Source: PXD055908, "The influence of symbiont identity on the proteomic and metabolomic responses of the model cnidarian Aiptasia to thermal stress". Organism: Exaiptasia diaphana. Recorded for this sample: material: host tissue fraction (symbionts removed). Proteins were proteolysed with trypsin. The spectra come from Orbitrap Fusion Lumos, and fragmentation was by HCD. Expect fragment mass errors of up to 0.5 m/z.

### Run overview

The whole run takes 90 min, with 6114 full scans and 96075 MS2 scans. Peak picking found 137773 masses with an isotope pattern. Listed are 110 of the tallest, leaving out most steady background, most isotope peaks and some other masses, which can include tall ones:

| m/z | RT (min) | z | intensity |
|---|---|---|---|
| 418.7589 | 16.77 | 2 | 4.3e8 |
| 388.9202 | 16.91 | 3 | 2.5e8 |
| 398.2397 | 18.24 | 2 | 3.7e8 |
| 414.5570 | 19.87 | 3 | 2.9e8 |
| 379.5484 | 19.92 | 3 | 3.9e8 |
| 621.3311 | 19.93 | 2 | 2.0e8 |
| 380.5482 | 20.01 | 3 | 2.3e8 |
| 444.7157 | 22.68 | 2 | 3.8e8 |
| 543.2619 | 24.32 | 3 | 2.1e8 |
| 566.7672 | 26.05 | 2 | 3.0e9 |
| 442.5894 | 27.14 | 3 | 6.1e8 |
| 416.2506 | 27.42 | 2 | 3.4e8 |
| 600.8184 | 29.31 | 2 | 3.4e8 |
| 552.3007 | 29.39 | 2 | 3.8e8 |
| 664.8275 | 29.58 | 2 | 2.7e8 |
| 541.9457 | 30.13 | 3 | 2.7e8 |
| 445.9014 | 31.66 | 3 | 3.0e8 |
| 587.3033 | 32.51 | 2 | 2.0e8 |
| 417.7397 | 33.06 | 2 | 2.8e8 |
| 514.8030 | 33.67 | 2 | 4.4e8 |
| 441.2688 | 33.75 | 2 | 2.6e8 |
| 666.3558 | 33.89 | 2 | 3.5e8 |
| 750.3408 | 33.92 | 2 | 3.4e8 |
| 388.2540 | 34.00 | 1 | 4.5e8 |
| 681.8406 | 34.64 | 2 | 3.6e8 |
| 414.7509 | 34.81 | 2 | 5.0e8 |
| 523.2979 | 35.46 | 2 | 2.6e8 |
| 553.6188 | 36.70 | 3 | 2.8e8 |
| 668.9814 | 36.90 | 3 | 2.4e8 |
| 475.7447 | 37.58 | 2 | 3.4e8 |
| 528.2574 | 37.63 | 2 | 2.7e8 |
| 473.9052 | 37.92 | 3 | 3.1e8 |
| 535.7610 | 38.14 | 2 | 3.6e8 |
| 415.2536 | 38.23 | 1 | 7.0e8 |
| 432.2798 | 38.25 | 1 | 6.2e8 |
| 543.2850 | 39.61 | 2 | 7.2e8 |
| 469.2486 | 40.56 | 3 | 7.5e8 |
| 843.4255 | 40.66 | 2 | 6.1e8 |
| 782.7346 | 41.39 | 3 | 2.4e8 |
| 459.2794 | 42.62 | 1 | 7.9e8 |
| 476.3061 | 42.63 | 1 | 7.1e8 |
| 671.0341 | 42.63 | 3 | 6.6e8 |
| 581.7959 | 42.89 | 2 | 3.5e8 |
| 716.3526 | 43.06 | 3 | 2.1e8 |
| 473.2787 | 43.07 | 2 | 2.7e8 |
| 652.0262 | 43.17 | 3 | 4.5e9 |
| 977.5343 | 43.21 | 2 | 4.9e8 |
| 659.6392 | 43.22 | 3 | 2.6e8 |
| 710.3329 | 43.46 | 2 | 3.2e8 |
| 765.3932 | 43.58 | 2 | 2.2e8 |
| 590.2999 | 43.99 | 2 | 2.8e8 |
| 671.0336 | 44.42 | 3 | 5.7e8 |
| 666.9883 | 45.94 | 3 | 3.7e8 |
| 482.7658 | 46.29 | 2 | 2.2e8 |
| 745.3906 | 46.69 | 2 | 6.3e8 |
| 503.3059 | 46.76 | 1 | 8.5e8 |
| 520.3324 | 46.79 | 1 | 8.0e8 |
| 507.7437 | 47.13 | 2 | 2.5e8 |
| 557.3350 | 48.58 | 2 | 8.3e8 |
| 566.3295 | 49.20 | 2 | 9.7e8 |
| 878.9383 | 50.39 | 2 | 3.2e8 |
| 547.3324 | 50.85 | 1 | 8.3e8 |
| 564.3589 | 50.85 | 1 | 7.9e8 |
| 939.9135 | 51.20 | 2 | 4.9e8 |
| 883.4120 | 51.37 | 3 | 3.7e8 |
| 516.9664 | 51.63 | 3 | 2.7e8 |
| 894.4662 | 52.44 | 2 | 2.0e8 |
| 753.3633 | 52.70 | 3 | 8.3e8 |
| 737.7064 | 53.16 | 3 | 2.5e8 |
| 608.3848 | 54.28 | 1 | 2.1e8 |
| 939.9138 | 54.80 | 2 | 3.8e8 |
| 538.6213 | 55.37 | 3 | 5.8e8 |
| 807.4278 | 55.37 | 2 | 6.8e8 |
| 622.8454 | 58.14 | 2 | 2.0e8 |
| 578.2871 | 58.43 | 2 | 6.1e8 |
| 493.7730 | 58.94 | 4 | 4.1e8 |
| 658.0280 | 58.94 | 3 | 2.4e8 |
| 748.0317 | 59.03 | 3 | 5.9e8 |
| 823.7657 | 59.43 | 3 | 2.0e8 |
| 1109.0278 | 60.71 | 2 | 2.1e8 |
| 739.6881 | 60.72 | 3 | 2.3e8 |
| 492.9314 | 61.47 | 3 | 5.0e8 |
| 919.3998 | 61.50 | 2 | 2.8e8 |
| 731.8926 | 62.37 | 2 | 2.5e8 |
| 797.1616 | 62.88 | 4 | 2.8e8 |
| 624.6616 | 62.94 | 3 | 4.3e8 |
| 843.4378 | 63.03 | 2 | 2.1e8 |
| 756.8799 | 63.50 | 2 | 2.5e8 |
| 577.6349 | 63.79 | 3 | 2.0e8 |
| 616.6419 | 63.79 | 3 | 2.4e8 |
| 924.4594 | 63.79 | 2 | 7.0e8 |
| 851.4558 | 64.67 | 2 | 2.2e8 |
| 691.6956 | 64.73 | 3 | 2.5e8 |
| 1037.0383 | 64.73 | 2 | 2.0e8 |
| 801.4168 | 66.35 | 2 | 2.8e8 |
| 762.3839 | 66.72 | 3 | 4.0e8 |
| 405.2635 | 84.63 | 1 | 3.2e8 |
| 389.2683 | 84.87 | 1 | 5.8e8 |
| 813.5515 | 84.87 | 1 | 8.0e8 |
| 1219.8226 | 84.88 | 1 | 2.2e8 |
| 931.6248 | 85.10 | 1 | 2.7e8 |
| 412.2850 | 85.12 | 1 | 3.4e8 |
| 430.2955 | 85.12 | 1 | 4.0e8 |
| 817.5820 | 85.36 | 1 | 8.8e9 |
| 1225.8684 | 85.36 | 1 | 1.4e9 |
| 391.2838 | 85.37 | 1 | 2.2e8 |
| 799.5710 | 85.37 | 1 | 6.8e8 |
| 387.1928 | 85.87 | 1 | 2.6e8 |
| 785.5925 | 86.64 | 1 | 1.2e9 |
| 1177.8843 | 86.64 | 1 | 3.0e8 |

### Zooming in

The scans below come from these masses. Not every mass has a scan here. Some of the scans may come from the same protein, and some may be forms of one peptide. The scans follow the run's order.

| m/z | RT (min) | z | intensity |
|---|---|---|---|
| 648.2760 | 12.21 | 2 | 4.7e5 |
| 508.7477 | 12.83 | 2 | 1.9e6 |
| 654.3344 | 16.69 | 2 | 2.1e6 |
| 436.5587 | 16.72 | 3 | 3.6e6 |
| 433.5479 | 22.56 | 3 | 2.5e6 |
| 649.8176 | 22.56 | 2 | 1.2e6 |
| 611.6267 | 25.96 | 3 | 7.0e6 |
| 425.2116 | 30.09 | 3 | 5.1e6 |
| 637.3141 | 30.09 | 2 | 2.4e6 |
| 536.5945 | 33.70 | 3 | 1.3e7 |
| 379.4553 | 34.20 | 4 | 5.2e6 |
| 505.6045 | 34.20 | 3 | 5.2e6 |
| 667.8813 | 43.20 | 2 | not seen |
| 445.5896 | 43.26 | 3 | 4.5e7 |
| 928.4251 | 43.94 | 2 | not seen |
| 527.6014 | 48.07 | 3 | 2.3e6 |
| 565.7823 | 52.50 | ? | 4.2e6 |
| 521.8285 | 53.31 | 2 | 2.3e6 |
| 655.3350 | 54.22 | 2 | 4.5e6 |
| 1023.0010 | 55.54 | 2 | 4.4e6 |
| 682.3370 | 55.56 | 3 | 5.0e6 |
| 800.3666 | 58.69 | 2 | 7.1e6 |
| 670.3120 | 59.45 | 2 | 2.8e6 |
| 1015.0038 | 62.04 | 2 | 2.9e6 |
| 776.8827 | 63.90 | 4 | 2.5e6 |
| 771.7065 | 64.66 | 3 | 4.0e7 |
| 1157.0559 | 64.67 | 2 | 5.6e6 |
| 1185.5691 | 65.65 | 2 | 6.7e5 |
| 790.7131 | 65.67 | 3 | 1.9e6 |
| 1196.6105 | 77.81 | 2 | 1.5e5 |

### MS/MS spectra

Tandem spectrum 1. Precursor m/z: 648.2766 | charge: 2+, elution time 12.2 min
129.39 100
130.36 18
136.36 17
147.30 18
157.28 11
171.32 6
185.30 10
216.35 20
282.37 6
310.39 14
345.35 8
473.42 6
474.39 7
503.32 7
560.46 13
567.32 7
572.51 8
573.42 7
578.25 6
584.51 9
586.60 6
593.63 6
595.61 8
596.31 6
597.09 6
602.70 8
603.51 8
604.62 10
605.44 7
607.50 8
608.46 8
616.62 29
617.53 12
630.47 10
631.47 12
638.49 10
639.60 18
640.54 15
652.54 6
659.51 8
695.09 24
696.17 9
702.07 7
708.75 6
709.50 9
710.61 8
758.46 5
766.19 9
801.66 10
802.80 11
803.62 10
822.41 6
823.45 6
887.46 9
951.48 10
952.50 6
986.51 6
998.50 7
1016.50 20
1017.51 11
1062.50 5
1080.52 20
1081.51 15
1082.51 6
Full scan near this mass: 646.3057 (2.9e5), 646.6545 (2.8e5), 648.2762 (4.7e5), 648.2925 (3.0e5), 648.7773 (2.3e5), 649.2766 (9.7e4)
Fragment ions:
y1-H2O: 129.39
imm Y: 136.36
y1: 147.30
b2: 216.35
y2: 310.39
b3: 345.35
y3: 473.42
b4: 474.39
y4: 560.46
b5-H2O: 603.51
precursor-H2O²⁺: 639.60
y6: 822.41
b7: 823.45
y7: 951.48
y7 M+1: 952.50
b8: 986.51
y8-H2O: 1062.50
y8: 1080.52
y8 M+1: 1081.51
Peptide candidates:
1. SKEEM[Oxidation]DSYYK - 99%
Protein: Thioredoxin domain-containing protein (A0A913Y699)

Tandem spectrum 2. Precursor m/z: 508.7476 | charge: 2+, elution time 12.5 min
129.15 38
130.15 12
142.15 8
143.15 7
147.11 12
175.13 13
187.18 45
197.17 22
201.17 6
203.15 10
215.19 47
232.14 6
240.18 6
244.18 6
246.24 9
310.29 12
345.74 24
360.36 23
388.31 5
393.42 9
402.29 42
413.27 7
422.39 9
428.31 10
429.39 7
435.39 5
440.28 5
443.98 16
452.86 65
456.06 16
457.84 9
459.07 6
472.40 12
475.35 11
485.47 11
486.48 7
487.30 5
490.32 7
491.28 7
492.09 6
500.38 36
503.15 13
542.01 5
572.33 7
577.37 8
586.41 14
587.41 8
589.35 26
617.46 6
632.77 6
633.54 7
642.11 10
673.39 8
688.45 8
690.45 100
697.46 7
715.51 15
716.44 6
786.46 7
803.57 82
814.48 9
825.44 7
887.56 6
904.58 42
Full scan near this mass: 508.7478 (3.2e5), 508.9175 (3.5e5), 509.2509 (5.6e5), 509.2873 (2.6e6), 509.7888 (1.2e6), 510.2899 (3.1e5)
Fragment ions:
y1-H2O: 129.15
y1: 147.11
a2: 175.13
b2: 203.15
b4-H2O: 413.27
y4: 428.31
y5: 485.47
y6: 586.41
b6: 589.35
y7-H2O: 697.46
y7: 715.51
y7 M+1: 716.44
y8: 814.48
Peptide candidates:
1. SDVETGPPSK - 90%
Protein: Thioredoxin domain-containing protein (A0A913Y699)

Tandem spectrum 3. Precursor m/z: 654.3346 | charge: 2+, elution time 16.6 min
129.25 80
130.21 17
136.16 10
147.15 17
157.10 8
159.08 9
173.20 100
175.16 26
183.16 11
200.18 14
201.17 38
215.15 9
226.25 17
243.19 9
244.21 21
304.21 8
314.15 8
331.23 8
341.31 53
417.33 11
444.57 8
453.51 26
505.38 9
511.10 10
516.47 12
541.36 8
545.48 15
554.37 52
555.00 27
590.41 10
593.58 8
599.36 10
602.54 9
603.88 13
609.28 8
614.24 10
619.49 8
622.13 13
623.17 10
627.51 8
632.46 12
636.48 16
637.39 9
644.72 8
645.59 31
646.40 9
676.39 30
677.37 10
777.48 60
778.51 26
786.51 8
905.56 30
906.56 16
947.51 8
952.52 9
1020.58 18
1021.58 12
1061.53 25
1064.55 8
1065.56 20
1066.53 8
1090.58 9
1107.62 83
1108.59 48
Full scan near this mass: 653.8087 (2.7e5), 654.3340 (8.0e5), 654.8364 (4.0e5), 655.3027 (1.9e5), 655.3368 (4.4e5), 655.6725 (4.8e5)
Fragment ions:
y1-H2O: 157.10
a2: 173.20
y1: 175.16
b2-H2O: 183.16
b2: 201.17
y2: 304.21
y3: 417.33
y7²⁺: 453.51
y8²⁺: 511.10
y4: 516.47
y9²⁺: 554.37
y10²⁺: 603.88
b6: 632.46
precursor-H2O²⁺: 645.59
y5: 676.39
y5 M+1: 677.37
y6: 777.48
y6 M+1: 778.51
y7: 905.56
y7 M+1: 906.56
y8: 1020.58
y8 M+1: 1021.58
y9-NH3: 1090.58
y9: 1107.62
y9 M+1: 1108.59
Peptide candidates:
1. TVSDKTC[Carbamidomethyl]VLER - 99%
Protein: Glutamine synthetase (Q6S3M2)

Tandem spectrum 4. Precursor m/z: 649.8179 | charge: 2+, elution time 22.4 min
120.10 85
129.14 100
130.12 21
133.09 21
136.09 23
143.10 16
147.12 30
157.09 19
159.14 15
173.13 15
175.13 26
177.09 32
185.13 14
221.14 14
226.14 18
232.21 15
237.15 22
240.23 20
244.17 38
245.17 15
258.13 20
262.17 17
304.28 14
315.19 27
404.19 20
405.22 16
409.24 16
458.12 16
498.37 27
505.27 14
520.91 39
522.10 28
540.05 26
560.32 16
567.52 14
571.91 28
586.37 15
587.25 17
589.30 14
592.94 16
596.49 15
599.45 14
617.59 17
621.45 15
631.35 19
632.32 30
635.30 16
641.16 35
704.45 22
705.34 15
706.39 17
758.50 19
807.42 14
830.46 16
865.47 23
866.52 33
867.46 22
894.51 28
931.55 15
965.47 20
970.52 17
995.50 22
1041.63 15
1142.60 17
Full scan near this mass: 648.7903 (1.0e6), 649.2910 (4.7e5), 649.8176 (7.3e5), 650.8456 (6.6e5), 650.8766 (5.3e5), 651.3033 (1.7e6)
Fragment ions:
imm F: 120.10
a2: 129.14
y1: 147.12
b2: 157.09
y2-H2O: 244.17
y2: 262.17
b3: 304.28
y3: 409.24
y8²⁺: 498.37
y4-NH3: 505.27
y9²⁺: 571.91
y10²⁺: 621.45
b6-H2O: 631.35
precursor-H2O²⁺: 641.16
y7: 894.51
y8: 995.50
y9: 1142.60
Peptide candidates:
1. GVFTDEKIM[Oxidation]DK - 99%
Protein: Thioredoxin domain-containing protein (A0A913Y699)

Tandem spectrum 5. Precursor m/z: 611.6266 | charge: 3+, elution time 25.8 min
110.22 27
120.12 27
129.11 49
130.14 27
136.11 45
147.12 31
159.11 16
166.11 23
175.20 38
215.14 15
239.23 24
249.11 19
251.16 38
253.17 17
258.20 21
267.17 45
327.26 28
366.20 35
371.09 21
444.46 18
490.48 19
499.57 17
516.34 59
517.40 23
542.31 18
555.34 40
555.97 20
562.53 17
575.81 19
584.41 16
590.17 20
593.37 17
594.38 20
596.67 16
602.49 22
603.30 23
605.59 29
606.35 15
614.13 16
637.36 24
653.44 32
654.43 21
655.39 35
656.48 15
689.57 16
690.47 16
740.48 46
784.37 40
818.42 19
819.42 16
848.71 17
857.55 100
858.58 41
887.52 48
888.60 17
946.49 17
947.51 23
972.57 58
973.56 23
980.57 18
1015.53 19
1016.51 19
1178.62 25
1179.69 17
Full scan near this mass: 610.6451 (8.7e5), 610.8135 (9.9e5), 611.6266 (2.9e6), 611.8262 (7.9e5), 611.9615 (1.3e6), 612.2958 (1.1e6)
Fragment ions:
imm H: 110.22
imm F: 120.12
imm Y: 136.11
y1: 175.20
a2: 239.23
b2-H2O: 249.11
b2: 267.17
y6²⁺: 327.26
y8²⁺: 444.46
y5: 516.34
y5 M+1: 517.40
b5: 542.31
y10²⁺: 590.17
b6-H2O or y11-H2O²⁺: 637.36
y6: 653.44
b6: 655.39
b6 M+1: 656.48
y7: 740.48
y14²⁺: 784.37
b7: 818.42
y15²⁺: 848.71
y8: 887.52
y8 M+1: 888.60
b8: 946.49
y9: 1015.53
y10: 1178.62
y10 M+1: 1179.69
Peptide candidates:
1. HETSSIYQFSHGVANR - 99%
Protein: Glutamine synthetase (Q6S3M2)

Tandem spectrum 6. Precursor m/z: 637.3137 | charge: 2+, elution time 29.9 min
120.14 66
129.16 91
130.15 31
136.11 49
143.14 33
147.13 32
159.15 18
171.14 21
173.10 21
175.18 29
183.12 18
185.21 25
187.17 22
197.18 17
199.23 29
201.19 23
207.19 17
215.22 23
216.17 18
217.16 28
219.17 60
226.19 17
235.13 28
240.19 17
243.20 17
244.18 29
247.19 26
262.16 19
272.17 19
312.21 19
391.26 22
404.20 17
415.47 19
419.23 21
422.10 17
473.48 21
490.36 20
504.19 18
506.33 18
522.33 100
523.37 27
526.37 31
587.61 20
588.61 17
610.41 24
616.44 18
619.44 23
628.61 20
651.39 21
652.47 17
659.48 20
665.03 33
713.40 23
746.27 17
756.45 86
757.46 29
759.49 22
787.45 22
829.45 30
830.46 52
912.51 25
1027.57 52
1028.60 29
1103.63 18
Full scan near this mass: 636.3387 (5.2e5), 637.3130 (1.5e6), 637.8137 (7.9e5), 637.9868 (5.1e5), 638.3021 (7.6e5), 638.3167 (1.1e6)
Fragment ions:
imm F: 120.14
y1-H2O: 129.16
imm Y: 136.11
y1: 147.13
a2: 219.17
y2-H2O: 244.18
b2: 247.19
y2: 262.16
a4: 391.26
b4: 419.23
a5: 490.36
y4: 522.33
y4 M+1: 523.37
precursor-H2O²⁺: 628.61
y5: 659.48
y6: 756.45
y6 M+1: 757.46
y8: 912.51
y9: 1027.57
y9 M+1: 1028.60
Peptide candidates:
1. VFDGVPHPYDK - 99%
Protein: Large ribosomal subunit protein uL13 (A0A913XGM1)

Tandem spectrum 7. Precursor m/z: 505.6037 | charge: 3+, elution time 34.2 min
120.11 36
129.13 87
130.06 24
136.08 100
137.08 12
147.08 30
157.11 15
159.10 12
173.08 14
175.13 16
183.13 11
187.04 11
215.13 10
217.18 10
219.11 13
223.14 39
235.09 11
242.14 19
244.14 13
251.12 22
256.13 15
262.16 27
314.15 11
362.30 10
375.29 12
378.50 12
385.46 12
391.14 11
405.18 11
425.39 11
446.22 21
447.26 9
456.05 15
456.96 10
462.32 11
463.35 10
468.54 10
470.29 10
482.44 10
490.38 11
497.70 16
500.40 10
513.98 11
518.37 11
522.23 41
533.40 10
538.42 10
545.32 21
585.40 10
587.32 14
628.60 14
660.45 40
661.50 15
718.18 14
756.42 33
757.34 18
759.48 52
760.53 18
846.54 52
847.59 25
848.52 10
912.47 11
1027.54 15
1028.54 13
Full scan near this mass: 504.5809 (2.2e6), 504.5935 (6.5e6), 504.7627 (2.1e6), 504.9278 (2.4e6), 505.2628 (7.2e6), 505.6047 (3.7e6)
Relative to scan 6, the neutral mass is about 241.18 Da heavier. The peaks in common include scan 6's y1, y2, y4, y6, y8 and y9. Moved by the same mass: scan 6's b4 to 660.45 (b6 here).
Fragment ions:
imm F: 120.11
y1-H2O: 129.13
imm Y: 136.08
y1: 147.08
b2: 242.14
y2-H2O: 244.14
y2: 262.16
b4-H2O: 470.29
y4: 522.23
b5-H2O: 585.40
b6: 660.45
b6 M+1: 661.50
y6: 756.42
y6 M+1: 757.34
b7: 759.48
b7 M+1: 760.53
y8: 912.47
y9: 1027.54
Peptide candidates:
1. LKVFDGVPHPYDK - 99%
Protein: Large ribosomal subunit protein uL13 (A0A913XGM1)

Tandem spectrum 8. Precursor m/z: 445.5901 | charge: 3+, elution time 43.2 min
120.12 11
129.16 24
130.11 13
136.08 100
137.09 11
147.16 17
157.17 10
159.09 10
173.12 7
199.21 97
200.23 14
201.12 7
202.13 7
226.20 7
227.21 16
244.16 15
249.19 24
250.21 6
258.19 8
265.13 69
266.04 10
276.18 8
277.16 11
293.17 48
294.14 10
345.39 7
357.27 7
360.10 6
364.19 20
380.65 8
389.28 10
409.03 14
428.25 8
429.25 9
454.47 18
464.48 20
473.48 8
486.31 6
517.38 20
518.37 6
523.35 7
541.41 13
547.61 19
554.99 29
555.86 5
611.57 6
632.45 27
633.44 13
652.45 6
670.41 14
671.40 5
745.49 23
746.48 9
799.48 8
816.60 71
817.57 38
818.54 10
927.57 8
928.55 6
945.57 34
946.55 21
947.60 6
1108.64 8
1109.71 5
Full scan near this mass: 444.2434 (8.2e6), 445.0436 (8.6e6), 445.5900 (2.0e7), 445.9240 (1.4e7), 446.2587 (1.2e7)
Fragment ions:
y1-H2O: 129.16
imm Y: 136.08
y1: 147.16
a2: 199.21
b2: 227.21
y2-H2O: 258.19
y2: 276.18
y3: 389.28
y7²⁺: 409.03
y8-H2O²⁺: 464.48
y8²⁺: 473.48
y4: 517.38
y4 M+1: 518.37
y9²⁺: 554.99
y10²⁺: 611.57
y5: 632.45
y5 M+1: 633.44
y6: 745.49
y6 M+1: 746.48
y7-NH3: 799.48
y7: 816.60
y7 M+1: 817.57
y8-H2O: 927.57
y8: 945.57
y9: 1108.64
y9 M+1: 1109.71
Peptide candidates:
1. LIYEAIDKLEK - 99%
Protein: Glutamine synthetase (Q6S3M2)

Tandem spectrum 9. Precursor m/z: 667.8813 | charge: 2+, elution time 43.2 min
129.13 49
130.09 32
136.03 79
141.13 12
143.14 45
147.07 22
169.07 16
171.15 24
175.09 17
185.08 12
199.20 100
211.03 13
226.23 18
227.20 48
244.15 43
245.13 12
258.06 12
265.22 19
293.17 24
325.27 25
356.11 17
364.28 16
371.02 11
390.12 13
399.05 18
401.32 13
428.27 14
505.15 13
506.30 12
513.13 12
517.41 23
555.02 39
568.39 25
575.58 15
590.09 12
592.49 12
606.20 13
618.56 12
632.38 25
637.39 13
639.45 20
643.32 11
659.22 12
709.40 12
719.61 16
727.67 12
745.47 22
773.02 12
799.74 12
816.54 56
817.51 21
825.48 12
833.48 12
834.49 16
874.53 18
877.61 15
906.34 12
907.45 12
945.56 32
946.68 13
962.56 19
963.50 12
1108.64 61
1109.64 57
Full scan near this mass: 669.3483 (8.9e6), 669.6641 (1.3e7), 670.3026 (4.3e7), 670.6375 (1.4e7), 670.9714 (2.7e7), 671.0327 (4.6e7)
Same neutral mass as scan 8, in a different charge state and at about the same time. Recurring here: that scan's y1, y4, y5, y6, y7, y8, y9 and y9²⁺.
Fragment ions:
y1-H2O: 129.13
imm Y: 136.03
y1: 147.07
a2: 199.20
b2: 227.20
b3: 390.12
y4: 517.41
y9²⁺: 555.02
y5: 632.38
y6: 745.47
y7: 816.54
y7 M+1: 817.51
y8: 945.56
y8 M+1: 946.68
y9: 1108.64
Peptide candidates:
1. LIYEAIDKLEK - 99%
Protein: Glutamine synthetase (Q6S3M2)

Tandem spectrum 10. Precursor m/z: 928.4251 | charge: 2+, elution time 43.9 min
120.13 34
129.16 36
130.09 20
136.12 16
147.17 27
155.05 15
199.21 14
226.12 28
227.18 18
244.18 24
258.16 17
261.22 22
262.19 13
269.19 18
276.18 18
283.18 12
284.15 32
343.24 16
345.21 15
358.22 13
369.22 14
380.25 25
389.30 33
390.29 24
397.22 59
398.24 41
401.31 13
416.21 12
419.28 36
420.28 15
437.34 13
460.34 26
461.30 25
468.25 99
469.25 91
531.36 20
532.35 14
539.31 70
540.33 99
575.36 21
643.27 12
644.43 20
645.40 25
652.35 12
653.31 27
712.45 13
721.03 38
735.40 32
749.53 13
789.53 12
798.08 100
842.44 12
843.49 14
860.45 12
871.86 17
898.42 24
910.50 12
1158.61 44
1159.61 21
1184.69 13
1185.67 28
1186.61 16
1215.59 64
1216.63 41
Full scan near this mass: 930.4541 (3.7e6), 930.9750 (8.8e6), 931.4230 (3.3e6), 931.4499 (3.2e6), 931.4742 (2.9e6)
Fragment ions:
imm F: 120.13
y1-H2O: 129.16
imm Y: 136.12
y1: 147.17
b3-H2O or y2-NH3: 244.18
y2: 261.22
b3: 262.19
y3-NH3: 345.21
y4-H2O: 401.31
b5: 416.21
y4: 419.28
y9²⁺: 531.36
y6: 575.36
y13²⁺: 721.03
y7: 735.40
y14²⁺: 749.53
y15²⁺: 798.08
y8: 898.42
y10: 1158.61
y10 M+1: 1159.61
y11: 1215.59
y11 M+1: 1216.63
Peptide candidates:
1. GGFPGPQGPYYC[Carbamidomethyl]GVGTNK - 99%
Protein: Glutamine synthetase (Q6S3M2)

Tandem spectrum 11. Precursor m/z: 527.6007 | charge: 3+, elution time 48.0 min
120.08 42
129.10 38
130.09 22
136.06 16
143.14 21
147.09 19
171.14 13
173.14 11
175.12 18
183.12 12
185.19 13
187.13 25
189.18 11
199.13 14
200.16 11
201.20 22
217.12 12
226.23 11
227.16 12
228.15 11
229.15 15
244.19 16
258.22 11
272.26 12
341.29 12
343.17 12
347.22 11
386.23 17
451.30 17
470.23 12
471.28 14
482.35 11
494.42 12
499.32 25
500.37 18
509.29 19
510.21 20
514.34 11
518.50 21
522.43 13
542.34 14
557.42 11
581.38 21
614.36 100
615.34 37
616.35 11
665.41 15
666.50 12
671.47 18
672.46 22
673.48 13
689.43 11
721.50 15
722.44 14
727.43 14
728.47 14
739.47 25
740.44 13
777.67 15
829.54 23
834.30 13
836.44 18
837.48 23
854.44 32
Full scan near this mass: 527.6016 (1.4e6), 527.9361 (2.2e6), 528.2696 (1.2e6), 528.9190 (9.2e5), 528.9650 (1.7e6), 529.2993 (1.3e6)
Fragment ions:
imm F: 120.08
y1-H2O: 129.10
y1: 147.09
a2: 244.19
b2: 272.26
y3: 347.22
b3: 386.23
a4: 471.28
y4: 494.42
b4: 499.32
y5: 581.38
b5: 614.36
b5 M+1: 615.34
y6-NH3: 665.41
b6: 727.43
y7: 739.47
y7 M+1: 740.44
y8: 854.44
Peptide candidates:
1. DRNLDIDGTSFSIK - 99%
Protein: Uncharacterized protein (A0A913Y9A0)

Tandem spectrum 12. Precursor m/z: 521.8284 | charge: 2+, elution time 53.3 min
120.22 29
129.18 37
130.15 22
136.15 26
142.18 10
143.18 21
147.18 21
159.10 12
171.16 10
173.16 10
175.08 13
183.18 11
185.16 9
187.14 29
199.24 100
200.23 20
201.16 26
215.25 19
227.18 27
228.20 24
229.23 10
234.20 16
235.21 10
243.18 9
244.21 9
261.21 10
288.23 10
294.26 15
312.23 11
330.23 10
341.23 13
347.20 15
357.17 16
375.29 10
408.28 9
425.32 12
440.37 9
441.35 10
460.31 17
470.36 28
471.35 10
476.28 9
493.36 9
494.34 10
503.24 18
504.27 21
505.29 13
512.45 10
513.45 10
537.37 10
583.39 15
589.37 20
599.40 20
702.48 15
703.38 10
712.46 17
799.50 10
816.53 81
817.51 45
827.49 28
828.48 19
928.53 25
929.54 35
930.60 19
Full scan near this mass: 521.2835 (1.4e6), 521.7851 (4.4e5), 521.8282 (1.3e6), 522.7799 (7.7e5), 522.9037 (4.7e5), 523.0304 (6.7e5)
Fragment ions:
y1-H2O: 129.18
y1: 147.18
a2: 199.24
b2: 227.18
y2: 234.20
y3-NH3: 330.23
b3: 341.23
y3: 347.20
y4: 460.31
b5: 583.39
y5: 589.37
y6: 702.48
y7-NH3: 799.50
y7: 816.53
y7 M+1: 817.51
y8: 929.54
y8 M+1: 930.60
Peptide candidates:
1. IINLELLSK - 99%
Protein: Pre-mRNA-splicing factor SPF27 (A0A913XEW3)

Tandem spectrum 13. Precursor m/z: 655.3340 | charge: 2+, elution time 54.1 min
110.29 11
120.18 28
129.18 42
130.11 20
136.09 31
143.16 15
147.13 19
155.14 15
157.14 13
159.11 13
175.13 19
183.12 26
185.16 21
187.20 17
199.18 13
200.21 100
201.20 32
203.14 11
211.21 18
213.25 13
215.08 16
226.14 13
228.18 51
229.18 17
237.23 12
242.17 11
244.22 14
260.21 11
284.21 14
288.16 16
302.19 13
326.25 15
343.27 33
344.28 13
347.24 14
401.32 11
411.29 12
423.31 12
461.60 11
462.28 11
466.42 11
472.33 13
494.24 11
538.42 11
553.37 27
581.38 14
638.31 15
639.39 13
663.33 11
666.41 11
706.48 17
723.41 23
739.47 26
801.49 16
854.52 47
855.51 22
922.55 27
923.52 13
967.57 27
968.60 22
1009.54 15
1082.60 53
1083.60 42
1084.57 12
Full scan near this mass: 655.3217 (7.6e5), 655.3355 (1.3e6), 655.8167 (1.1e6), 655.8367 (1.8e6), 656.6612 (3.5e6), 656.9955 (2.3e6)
Against scan 11, the neutral mass is about 271.13 Da lighter. The peaks in common include that scan's y1, y3, y4, y5, y7 and y8. Moved by the same mass: scan 11's b4 to 228.18 (b2 here), b5 to 343.27 (b3 here).
Fragment ions:
imm F: 120.18
y1-H2O: 129.18
y1: 147.13
a2: 200.21
b2-NH3: 211.21
b2: 228.18
y2-H2O: 242.17
y2: 260.21
b3-NH3: 326.25
b3: 343.27
y3: 347.24
y4: 494.24
b5-H2O: 553.37
y5: 581.38
y7: 739.47
y8: 854.52
y8 M+1: 855.51
y9: 967.57
y10: 1082.60
y10 M+1: 1083.60
Peptide candidates:
1. NLDIDGTSFSIK - 99%
Protein: Uncharacterized protein (A0A913Y9A0)

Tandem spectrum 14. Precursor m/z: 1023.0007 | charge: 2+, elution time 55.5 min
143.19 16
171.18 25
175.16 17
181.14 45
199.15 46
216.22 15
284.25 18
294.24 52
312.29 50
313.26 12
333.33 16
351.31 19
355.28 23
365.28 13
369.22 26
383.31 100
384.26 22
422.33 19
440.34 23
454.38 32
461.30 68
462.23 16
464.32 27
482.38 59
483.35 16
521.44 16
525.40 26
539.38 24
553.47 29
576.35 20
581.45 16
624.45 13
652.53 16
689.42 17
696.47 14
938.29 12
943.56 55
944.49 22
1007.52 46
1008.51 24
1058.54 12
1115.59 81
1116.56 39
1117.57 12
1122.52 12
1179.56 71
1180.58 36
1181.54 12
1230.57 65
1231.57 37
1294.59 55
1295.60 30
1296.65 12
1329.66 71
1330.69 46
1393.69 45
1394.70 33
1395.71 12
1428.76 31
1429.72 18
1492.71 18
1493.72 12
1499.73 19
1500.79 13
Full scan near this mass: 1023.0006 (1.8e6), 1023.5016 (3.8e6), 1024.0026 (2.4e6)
Fragment ions:
a2: 143.19
b2: 171.18
y1: 175.16
y3: 333.33
b4-H2O: 351.31
b4: 369.22
a5: 454.38
y4: 461.30
y4 M+1: 462.23
b5-H2O: 464.32
b5: 482.38
b5 M+1: 483.35
a6: 525.40
b6: 553.47
y5: 576.35
y11-H2O²⁺: 581.45
a7: 624.45
b7: 652.53
y6: 689.42
y18²⁺: 938.29
y9: 1007.52
y9 M+1: 1008.51
y10: 1122.52
y11: 1179.56
y11 M+1: 1180.58
y12: 1294.59
y12 M+1: 1295.60
y13: 1393.69
y13 M+1: 1394.70
y14: 1492.71
y14 M+1: 1493.72
Peptide candidates:
1. GIPTLAVVDGDGNM[Oxidation]LDQSAR - 99%
Protein: Thioredoxin domain-containing protein (A0A913Y699)

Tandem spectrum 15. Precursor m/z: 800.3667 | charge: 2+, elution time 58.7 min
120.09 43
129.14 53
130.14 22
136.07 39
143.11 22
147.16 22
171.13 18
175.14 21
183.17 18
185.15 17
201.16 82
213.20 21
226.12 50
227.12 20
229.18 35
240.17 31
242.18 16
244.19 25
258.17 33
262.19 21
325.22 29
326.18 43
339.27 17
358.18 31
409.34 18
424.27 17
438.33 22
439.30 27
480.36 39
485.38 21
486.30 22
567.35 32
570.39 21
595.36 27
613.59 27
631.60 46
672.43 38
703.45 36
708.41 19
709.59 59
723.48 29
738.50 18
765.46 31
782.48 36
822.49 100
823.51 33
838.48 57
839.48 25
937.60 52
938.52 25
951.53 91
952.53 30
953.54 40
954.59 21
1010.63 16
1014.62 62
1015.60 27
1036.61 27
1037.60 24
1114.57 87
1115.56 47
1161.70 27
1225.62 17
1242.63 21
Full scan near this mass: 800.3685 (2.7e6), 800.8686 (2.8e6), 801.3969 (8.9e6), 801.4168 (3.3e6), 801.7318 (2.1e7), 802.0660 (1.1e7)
Fragment ions:
imm F: 120.09
imm Y: 136.07
y1: 175.14
a2: 201.16
b2: 229.18
y2-H2O: 244.19
y2: 262.19
b3: 358.18
y3: 409.34
y4: 480.36
b4: 486.30
y5: 595.36
y6: 708.41
y7: 765.46
y8: 822.49
y8 M+1: 823.51
y9: 951.53
y9 M+1: 952.53
y10: 1114.57
y10 M+1: 1115.56
y11-NH3: 1225.62
y11: 1242.63
Peptide candidates:
1. DIEQYEGGLDAFSR - 99%
Protein: 1,4-alpha-glucan branching enzyme (A0A913XW22)

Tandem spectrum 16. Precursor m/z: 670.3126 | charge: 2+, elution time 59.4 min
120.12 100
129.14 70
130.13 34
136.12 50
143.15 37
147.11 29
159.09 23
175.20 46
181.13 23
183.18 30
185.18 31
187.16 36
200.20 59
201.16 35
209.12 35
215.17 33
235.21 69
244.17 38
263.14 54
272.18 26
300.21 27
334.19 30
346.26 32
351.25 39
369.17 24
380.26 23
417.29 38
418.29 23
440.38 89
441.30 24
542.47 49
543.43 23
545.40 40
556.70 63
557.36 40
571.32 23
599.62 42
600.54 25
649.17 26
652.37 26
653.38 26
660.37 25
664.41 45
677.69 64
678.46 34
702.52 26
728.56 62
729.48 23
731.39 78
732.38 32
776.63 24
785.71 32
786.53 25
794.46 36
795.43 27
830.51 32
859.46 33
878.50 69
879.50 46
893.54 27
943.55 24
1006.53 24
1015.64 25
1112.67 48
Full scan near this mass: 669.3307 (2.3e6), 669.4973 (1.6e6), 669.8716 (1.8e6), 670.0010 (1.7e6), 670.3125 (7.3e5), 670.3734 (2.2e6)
Fragment ions:
imm F: 120.12
imm W: 159.09
y1: 175.20
a2: 235.21
b2: 263.14
y3-NH3: 272.18
b3: 334.19
y4: 346.26
y5: 417.29
y6: 545.40
y7: 731.39
y7 M+1: 732.38
b6: 795.43
y8: 878.50
y8 M+1: 879.50
y9: 1006.53
Peptide candidates:
1. DFAQFWQAGGGR - 99%
Protein: VWFD domain-containing protein (A0A913X1E2)

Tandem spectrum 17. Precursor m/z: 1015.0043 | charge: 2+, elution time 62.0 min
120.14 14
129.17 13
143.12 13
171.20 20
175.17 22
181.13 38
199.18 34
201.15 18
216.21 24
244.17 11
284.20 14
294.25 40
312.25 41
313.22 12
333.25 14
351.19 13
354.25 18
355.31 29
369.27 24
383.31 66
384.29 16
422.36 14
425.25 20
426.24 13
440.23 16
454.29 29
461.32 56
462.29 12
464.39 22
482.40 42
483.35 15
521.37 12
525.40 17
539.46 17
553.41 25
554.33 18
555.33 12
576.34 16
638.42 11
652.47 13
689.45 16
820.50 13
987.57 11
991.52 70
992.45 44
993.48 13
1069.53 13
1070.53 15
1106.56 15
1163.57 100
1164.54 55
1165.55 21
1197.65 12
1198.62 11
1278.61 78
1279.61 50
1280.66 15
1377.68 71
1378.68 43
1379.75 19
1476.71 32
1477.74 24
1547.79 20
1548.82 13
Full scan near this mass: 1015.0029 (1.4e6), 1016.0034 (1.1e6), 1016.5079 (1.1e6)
Compared with scan 14, this peptide measures about 15.99 Da lighter. Shared peaks include that scan's b5, b6, b7, y1, y3, y4, y5 and y6. Shifted by that mass: scan 14's y9 to 991.52, y10 to 1106.56, y11 to 1163.57, y12 to 1278.61, y13 to 1377.68.
Fragment ions:
a2: 143.12
b2: 171.20
y1: 175.17
y3: 333.25
b4-H2O: 351.19
b4: 369.27
a5: 454.29
y4: 461.32
y4 M+1: 462.29
b5-H2O: 464.39
b5: 482.40
b5 M+1: 483.35
a6: 525.40
b6: 553.41
y5: 576.34
b7: 652.47
y6: 689.45
y7: 820.50
y9: 991.52
y9 M+1: 992.45
y10: 1106.56
y11: 1163.57
y11 M+1: 1164.54
y12: 1278.61
y12 M+1: 1279.61
y13: 1377.68
y13 M+1: 1378.68
y14: 1476.71
y14 M+1: 1477.74
y15: 1547.79
y15 M+1: 1548.82
Peptide candidates:
1. GIPTLAVVDGDGNMLDQSAR - 99%
Protein: Thioredoxin domain-containing protein (A0A913Y699)

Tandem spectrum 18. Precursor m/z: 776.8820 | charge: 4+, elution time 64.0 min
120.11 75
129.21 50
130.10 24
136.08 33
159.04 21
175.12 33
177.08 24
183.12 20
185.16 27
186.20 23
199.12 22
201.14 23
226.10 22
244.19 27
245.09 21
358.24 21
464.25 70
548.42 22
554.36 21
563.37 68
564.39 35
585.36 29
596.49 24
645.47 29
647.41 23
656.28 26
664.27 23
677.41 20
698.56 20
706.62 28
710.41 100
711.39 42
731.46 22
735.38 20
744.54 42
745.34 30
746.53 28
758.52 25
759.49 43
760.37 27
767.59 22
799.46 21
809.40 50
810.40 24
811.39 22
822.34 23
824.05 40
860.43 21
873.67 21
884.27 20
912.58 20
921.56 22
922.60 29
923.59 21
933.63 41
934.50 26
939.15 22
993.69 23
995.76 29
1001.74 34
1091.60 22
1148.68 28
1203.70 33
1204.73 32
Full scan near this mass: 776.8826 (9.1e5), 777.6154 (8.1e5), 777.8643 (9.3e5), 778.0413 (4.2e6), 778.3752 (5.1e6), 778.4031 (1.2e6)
Fragment ions:
imm F: 120.11
imm Y: 136.08
y1: 175.12
a2: 177.08
y4: 464.25
y5: 563.37
y6: 710.41
y6 M+1: 711.39
y14²⁺: 759.49
y7: 809.40
y7 M+1: 810.40
y16²⁺: 873.67
y8: 922.60
y8 M+1: 923.59
y24³⁺: 933.63
b25³⁺: 939.15
y9: 993.69
b19²⁺: 1091.60
y11: 1203.70
y11 M+1: 1204.73
Peptide candidates:
1. GFTPM[Oxidation]LKDC[Carbamidomethyl]YEDLEGKPLAIVFVSSDR via the M+1 peak - 90%
Protein: Thioredoxin domain-containing protein (A0A913Y699)

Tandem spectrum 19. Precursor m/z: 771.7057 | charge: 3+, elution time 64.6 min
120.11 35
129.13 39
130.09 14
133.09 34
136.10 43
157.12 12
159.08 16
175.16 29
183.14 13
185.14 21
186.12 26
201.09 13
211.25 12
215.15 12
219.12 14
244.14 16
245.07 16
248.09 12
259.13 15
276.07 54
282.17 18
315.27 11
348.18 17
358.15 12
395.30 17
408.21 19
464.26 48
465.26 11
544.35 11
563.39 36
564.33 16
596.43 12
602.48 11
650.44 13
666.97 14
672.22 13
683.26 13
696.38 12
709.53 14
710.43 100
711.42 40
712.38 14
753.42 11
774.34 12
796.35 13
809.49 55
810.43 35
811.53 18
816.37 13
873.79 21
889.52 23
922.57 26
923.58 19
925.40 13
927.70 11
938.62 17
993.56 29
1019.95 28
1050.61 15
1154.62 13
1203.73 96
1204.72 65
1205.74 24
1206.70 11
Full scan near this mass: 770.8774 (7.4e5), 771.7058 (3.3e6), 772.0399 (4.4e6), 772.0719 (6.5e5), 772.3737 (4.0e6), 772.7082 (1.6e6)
Fragment ions:
imm F: 120.11
imm Y: 136.10
y1-H2O: 157.12
y1: 175.16
a2: 248.09
b2: 276.07
y5²⁺: 282.17
y4: 464.26
y4 M+1: 465.26
y5: 563.39
y5 M+1: 564.33
y11²⁺: 602.48
b5: 683.26
b12²⁺: 696.38
y6: 710.43
y6 M+1: 711.42
b6: 796.35
y7: 809.49
y7 M+1: 810.43
y16²⁺: 873.79
y8: 922.57
y8 M+1: 923.58
b7: 925.40
y9: 993.56
y11: 1203.73
y11 M+1: 1204.72
Peptide candidates:
1. DC[Carbamidomethyl]YEDLEGKPLAIVFVSSDR - 99%
Protein: Thioredoxin domain-containing protein (A0A913Y699)

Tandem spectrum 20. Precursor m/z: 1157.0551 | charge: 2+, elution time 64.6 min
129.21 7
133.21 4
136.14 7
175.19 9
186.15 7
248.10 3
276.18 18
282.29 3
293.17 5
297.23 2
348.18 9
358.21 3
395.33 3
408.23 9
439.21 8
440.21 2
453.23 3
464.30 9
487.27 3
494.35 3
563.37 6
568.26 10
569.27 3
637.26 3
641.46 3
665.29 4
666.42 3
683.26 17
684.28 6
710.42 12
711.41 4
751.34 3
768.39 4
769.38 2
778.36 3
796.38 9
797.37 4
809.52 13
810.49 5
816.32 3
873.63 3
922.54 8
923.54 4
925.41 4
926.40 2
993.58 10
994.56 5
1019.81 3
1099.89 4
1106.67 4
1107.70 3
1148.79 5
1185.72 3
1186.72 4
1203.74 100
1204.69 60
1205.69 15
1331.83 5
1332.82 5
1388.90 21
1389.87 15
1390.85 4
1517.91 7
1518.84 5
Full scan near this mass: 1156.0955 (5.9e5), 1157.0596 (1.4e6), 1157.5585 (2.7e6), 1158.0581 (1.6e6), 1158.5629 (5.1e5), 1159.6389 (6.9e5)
The same neutral mass as scan 19, in a different charge state and at about the same time. The peaks in common include scan 19's y4, y5, y6, y7, y8, y9, y11 and y16²⁺.
Fragment ions:
imm Y: 136.14
y1: 175.19
a2: 248.10
b2: 276.18
b3: 439.21
b3 M+1: 440.21
y4: 464.30
y5: 563.37
b4: 568.26
b4 M+1: 569.27
b5-H2O: 665.29
b5: 683.26
b5 M+1: 684.28
y6: 710.42
y6 M+1: 711.41
a6: 768.39
b6-H2O: 778.36
b6: 796.38
b6 M+1: 797.37
y7: 809.52
y7 M+1: 810.49
y16²⁺: 873.63
y8: 922.54
y8 M+1: 923.54
b7: 925.41
b7 M+1: 926.40
y9: 993.58
y9 M+1: 994.56
y18²⁺: 1019.81
y10: 1106.67
y10 M+1: 1107.70
y11-H2O: 1185.72
y11-NH3: 1186.72
y11: 1203.74
y11 M+1: 1204.69
y12: 1331.83
y12 M+1: 1332.82
y13: 1388.90
y13 M+1: 1389.87
y14: 1517.91
y14 M+1: 1518.84
Peptide candidates:
1. DC[Carbamidomethyl]YEDLEGKPLAIVFVSSDR - 99%
Protein: Thioredoxin domain-containing protein (A0A913Y699)

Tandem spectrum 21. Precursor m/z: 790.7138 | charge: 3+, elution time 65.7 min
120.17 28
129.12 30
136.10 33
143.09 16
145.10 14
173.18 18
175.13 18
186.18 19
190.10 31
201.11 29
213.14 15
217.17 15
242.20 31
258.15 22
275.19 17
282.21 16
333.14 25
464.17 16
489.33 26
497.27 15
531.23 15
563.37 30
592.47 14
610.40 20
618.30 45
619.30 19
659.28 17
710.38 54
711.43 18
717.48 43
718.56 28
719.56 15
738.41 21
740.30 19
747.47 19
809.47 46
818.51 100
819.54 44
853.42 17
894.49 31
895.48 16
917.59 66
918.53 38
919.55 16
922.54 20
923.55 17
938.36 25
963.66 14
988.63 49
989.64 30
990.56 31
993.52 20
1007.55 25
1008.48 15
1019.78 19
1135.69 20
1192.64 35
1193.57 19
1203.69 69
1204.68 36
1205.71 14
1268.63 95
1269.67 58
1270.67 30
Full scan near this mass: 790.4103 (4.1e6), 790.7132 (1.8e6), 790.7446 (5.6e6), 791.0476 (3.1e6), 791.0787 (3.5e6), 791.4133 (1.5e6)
Compared with scan 20, the neutral mass is about 57.02 Da heavier. Recurring here: scan 20's y4, y5, y6, y7, y8, y9, y11 and y18²⁺. Moved by the same mass: scan 20's b2 to 333.14, b5 to 740.30, b6 to 853.42.
Fragment ions:
imm F: 120.17
imm Y: 136.10
a1: 145.10
b1: 173.18
y1: 175.13
y5²⁺: 282.21
b2: 333.14
y4: 464.17
y9²⁺: 497.27
y5: 563.37
y6: 710.38
y6 M+1: 711.43
b5: 740.30
y7: 809.47
b6: 853.42
y8: 922.54
y17²⁺: 938.36
b17-H2O²⁺: 988.63
y9: 993.52
y18²⁺: 1019.78
y11: 1203.69
y11 M+1: 1204.68
Peptide candidates:
1. [Carbamidomethyl]-DC[Carbamidomethyl]YEDLEGKPLAIVFVSSDR - 85%
Protein: Thioredoxin domain-containing protein (A0A913Y699)

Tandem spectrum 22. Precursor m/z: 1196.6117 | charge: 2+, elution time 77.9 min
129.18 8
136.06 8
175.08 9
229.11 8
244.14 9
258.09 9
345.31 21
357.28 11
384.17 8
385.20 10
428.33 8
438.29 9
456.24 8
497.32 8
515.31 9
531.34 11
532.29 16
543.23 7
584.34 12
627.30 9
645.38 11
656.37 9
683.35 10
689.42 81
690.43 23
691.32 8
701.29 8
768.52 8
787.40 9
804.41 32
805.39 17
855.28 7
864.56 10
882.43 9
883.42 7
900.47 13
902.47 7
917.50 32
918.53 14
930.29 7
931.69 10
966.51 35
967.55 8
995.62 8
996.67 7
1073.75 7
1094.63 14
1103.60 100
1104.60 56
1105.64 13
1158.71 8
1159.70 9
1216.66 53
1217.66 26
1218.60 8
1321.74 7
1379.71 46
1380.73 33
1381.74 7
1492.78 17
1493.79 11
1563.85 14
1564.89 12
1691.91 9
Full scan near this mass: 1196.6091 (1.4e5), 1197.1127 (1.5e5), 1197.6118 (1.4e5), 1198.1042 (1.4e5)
Fragment ions:
imm Y: 136.06
y1: 175.08
b2: 229.11
y3: 345.31
b3: 357.28
y4-H2O: 456.24
b5-H2O: 497.32
b5: 515.31
y5: 531.34
b6-H2O: 584.34
b7-H2O: 683.35
y7: 689.42
b7: 701.29
y8-NH3: 787.40
y8: 804.41
y8 M+1: 805.39
b9-H2O: 882.43
b9: 900.47
y9: 917.50
y9 M+1: 918.53
b10-H2O: 995.62
y20-H2O²⁺: 1073.75
y10: 1103.60
y10 M+1: 1104.60
b11-H2O: 1158.71
y11: 1216.66
y11 M+1: 1217.66
y12: 1379.71
y12 M+1: 1380.73
y13: 1492.78
y13 M+1: 1493.79
y14: 1563.85
y14 M+1: 1564.89
y15: 1691.91
Peptide candidates:
1. LDQGTSVQALYIWIDGTGEGIR - 99%
Protein: Glutamine synthetase (Q6S3M2)

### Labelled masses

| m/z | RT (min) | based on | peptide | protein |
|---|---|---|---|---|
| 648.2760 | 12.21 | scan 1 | SKEEM[Oxidation]DSYYK | Thioredoxin domain-containing protein (A0A913Y699) |
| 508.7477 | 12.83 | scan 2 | SDVETGPPSK | Thioredoxin domain-containing protein (A0A913Y699) |
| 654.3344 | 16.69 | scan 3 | TVSDKTC[Carbamidomethyl]VLER | Glutamine synthetase (Q6S3M2) |
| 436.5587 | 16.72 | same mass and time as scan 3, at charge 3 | TVSDKTC[Carbamidomethyl]VLER | Glutamine synthetase (Q6S3M2) |
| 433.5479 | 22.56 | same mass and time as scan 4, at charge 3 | GVFTDEKIM[Oxidation]DK | Thioredoxin domain-containing protein (A0A913Y699) |
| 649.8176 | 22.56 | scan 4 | GVFTDEKIM[Oxidation]DK | Thioredoxin domain-containing protein (A0A913Y699) |
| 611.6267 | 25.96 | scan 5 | HETSSIYQFSHGVANR | Glutamine synthetase (Q6S3M2) |
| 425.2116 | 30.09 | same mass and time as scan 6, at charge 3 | VFDGVPHPYDK | Large ribosomal subunit protein uL13 (A0A913XGM1) |
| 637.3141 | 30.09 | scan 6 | VFDGVPHPYDK | Large ribosomal subunit protein uL13 (A0A913XGM1) |
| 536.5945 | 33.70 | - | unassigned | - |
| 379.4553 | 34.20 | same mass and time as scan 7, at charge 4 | LKVFDGVPHPYDK | Large ribosomal subunit protein uL13 (A0A913XGM1) |
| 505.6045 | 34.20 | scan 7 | LKVFDGVPHPYDK | Large ribosomal subunit protein uL13 (A0A913XGM1) |
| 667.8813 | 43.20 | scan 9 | LIYEAIDKLEK | Glutamine synthetase (Q6S3M2) |
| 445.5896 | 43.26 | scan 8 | LIYEAIDKLEK | Glutamine synthetase (Q6S3M2) |
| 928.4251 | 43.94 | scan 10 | GGFPGPQGPYYC[Carbamidomethyl]GVGTNK | Glutamine synthetase (Q6S3M2) |
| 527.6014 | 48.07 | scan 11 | DRNLDIDGTSFSIK | Uncharacterized protein (A0A913Y9A0) |
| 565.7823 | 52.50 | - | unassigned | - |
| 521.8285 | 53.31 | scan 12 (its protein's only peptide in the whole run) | IINLELLSK | Pre-mRNA-splicing factor SPF27 (A0A913XEW3) (rests on one peptide) |
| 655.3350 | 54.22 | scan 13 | NLDIDGTSFSIK | Uncharacterized protein (A0A913Y9A0) |
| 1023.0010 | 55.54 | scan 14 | GIPTLAVVDGDGNM[Oxidation]LDQSAR | Thioredoxin domain-containing protein (A0A913Y699) |
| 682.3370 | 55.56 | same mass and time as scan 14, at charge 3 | GIPTLAVVDGDGNM[Oxidation]LDQSAR | Thioredoxin domain-containing protein (A0A913Y699) |
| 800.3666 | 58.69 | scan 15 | DIEQYEGGLDAFSR | 1,4-alpha-glucan branching enzyme (A0A913XW22) |
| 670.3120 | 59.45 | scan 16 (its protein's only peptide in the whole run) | DFAQFWQAGGGR | VWFD domain-containing protein (A0A913X1E2) (rests on one peptide) |
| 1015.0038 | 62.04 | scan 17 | GIPTLAVVDGDGNMLDQSAR | Thioredoxin domain-containing protein (A0A913Y699) |
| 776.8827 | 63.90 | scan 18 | GFTPM[Oxidation]LKDC[Carbamidomethyl]YEDLEGKPLAIVFVSSDR via the M+1 peak | Thioredoxin domain-containing protein (A0A913Y699) |
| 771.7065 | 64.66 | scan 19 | DC[Carbamidomethyl]YEDLEGKPLAIVFVSSDR | Thioredoxin domain-containing protein (A0A913Y699) |
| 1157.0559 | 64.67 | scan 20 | DC[Carbamidomethyl]YEDLEGKPLAIVFVSSDR | Thioredoxin domain-containing protein (A0A913Y699) |
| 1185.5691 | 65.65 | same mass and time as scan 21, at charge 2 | [Carbamidomethyl]-DC[Carbamidomethyl]YEDLEGKPLAIVFVSSDR | Thioredoxin domain-containing protein (A0A913Y699) |
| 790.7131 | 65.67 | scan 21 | [Carbamidomethyl]-DC[Carbamidomethyl]YEDLEGKPLAIVFVSSDR | Thioredoxin domain-containing protein (A0A913Y699) |
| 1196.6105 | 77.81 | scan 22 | LDQGTSVQALYIWIDGTGEGIR | Glutamine synthetase (Q6S3M2) |

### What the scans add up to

- Scans 1, 2, 4, 14, 17, 18, 19, 20 and 21: 6 peptides of Thioredoxin domain-containing protein (A0A913Y699). These scans cover residues 2-12, 42-78 and 105-134 of its 145 residues.
- Scans 3, 5, 8, 9, 10 and 22: 5 peptides of Glutamine synthetase (Q6S3M2). These scans cover residues 8-18, 22-43, 156-173, 273-283 and 308-323 of its 369 residues.
- Scans 6 and 7: 2 peptides of Large ribosomal subunit protein uL13 (A0A913XGM1). These scans cover residues 119-131 of its 218 residues.
- Scans 11 and 13: 2 peptides of Uncharacterized protein (A0A913Y9A0). These scans cover residues 40-53 of its 335 residues.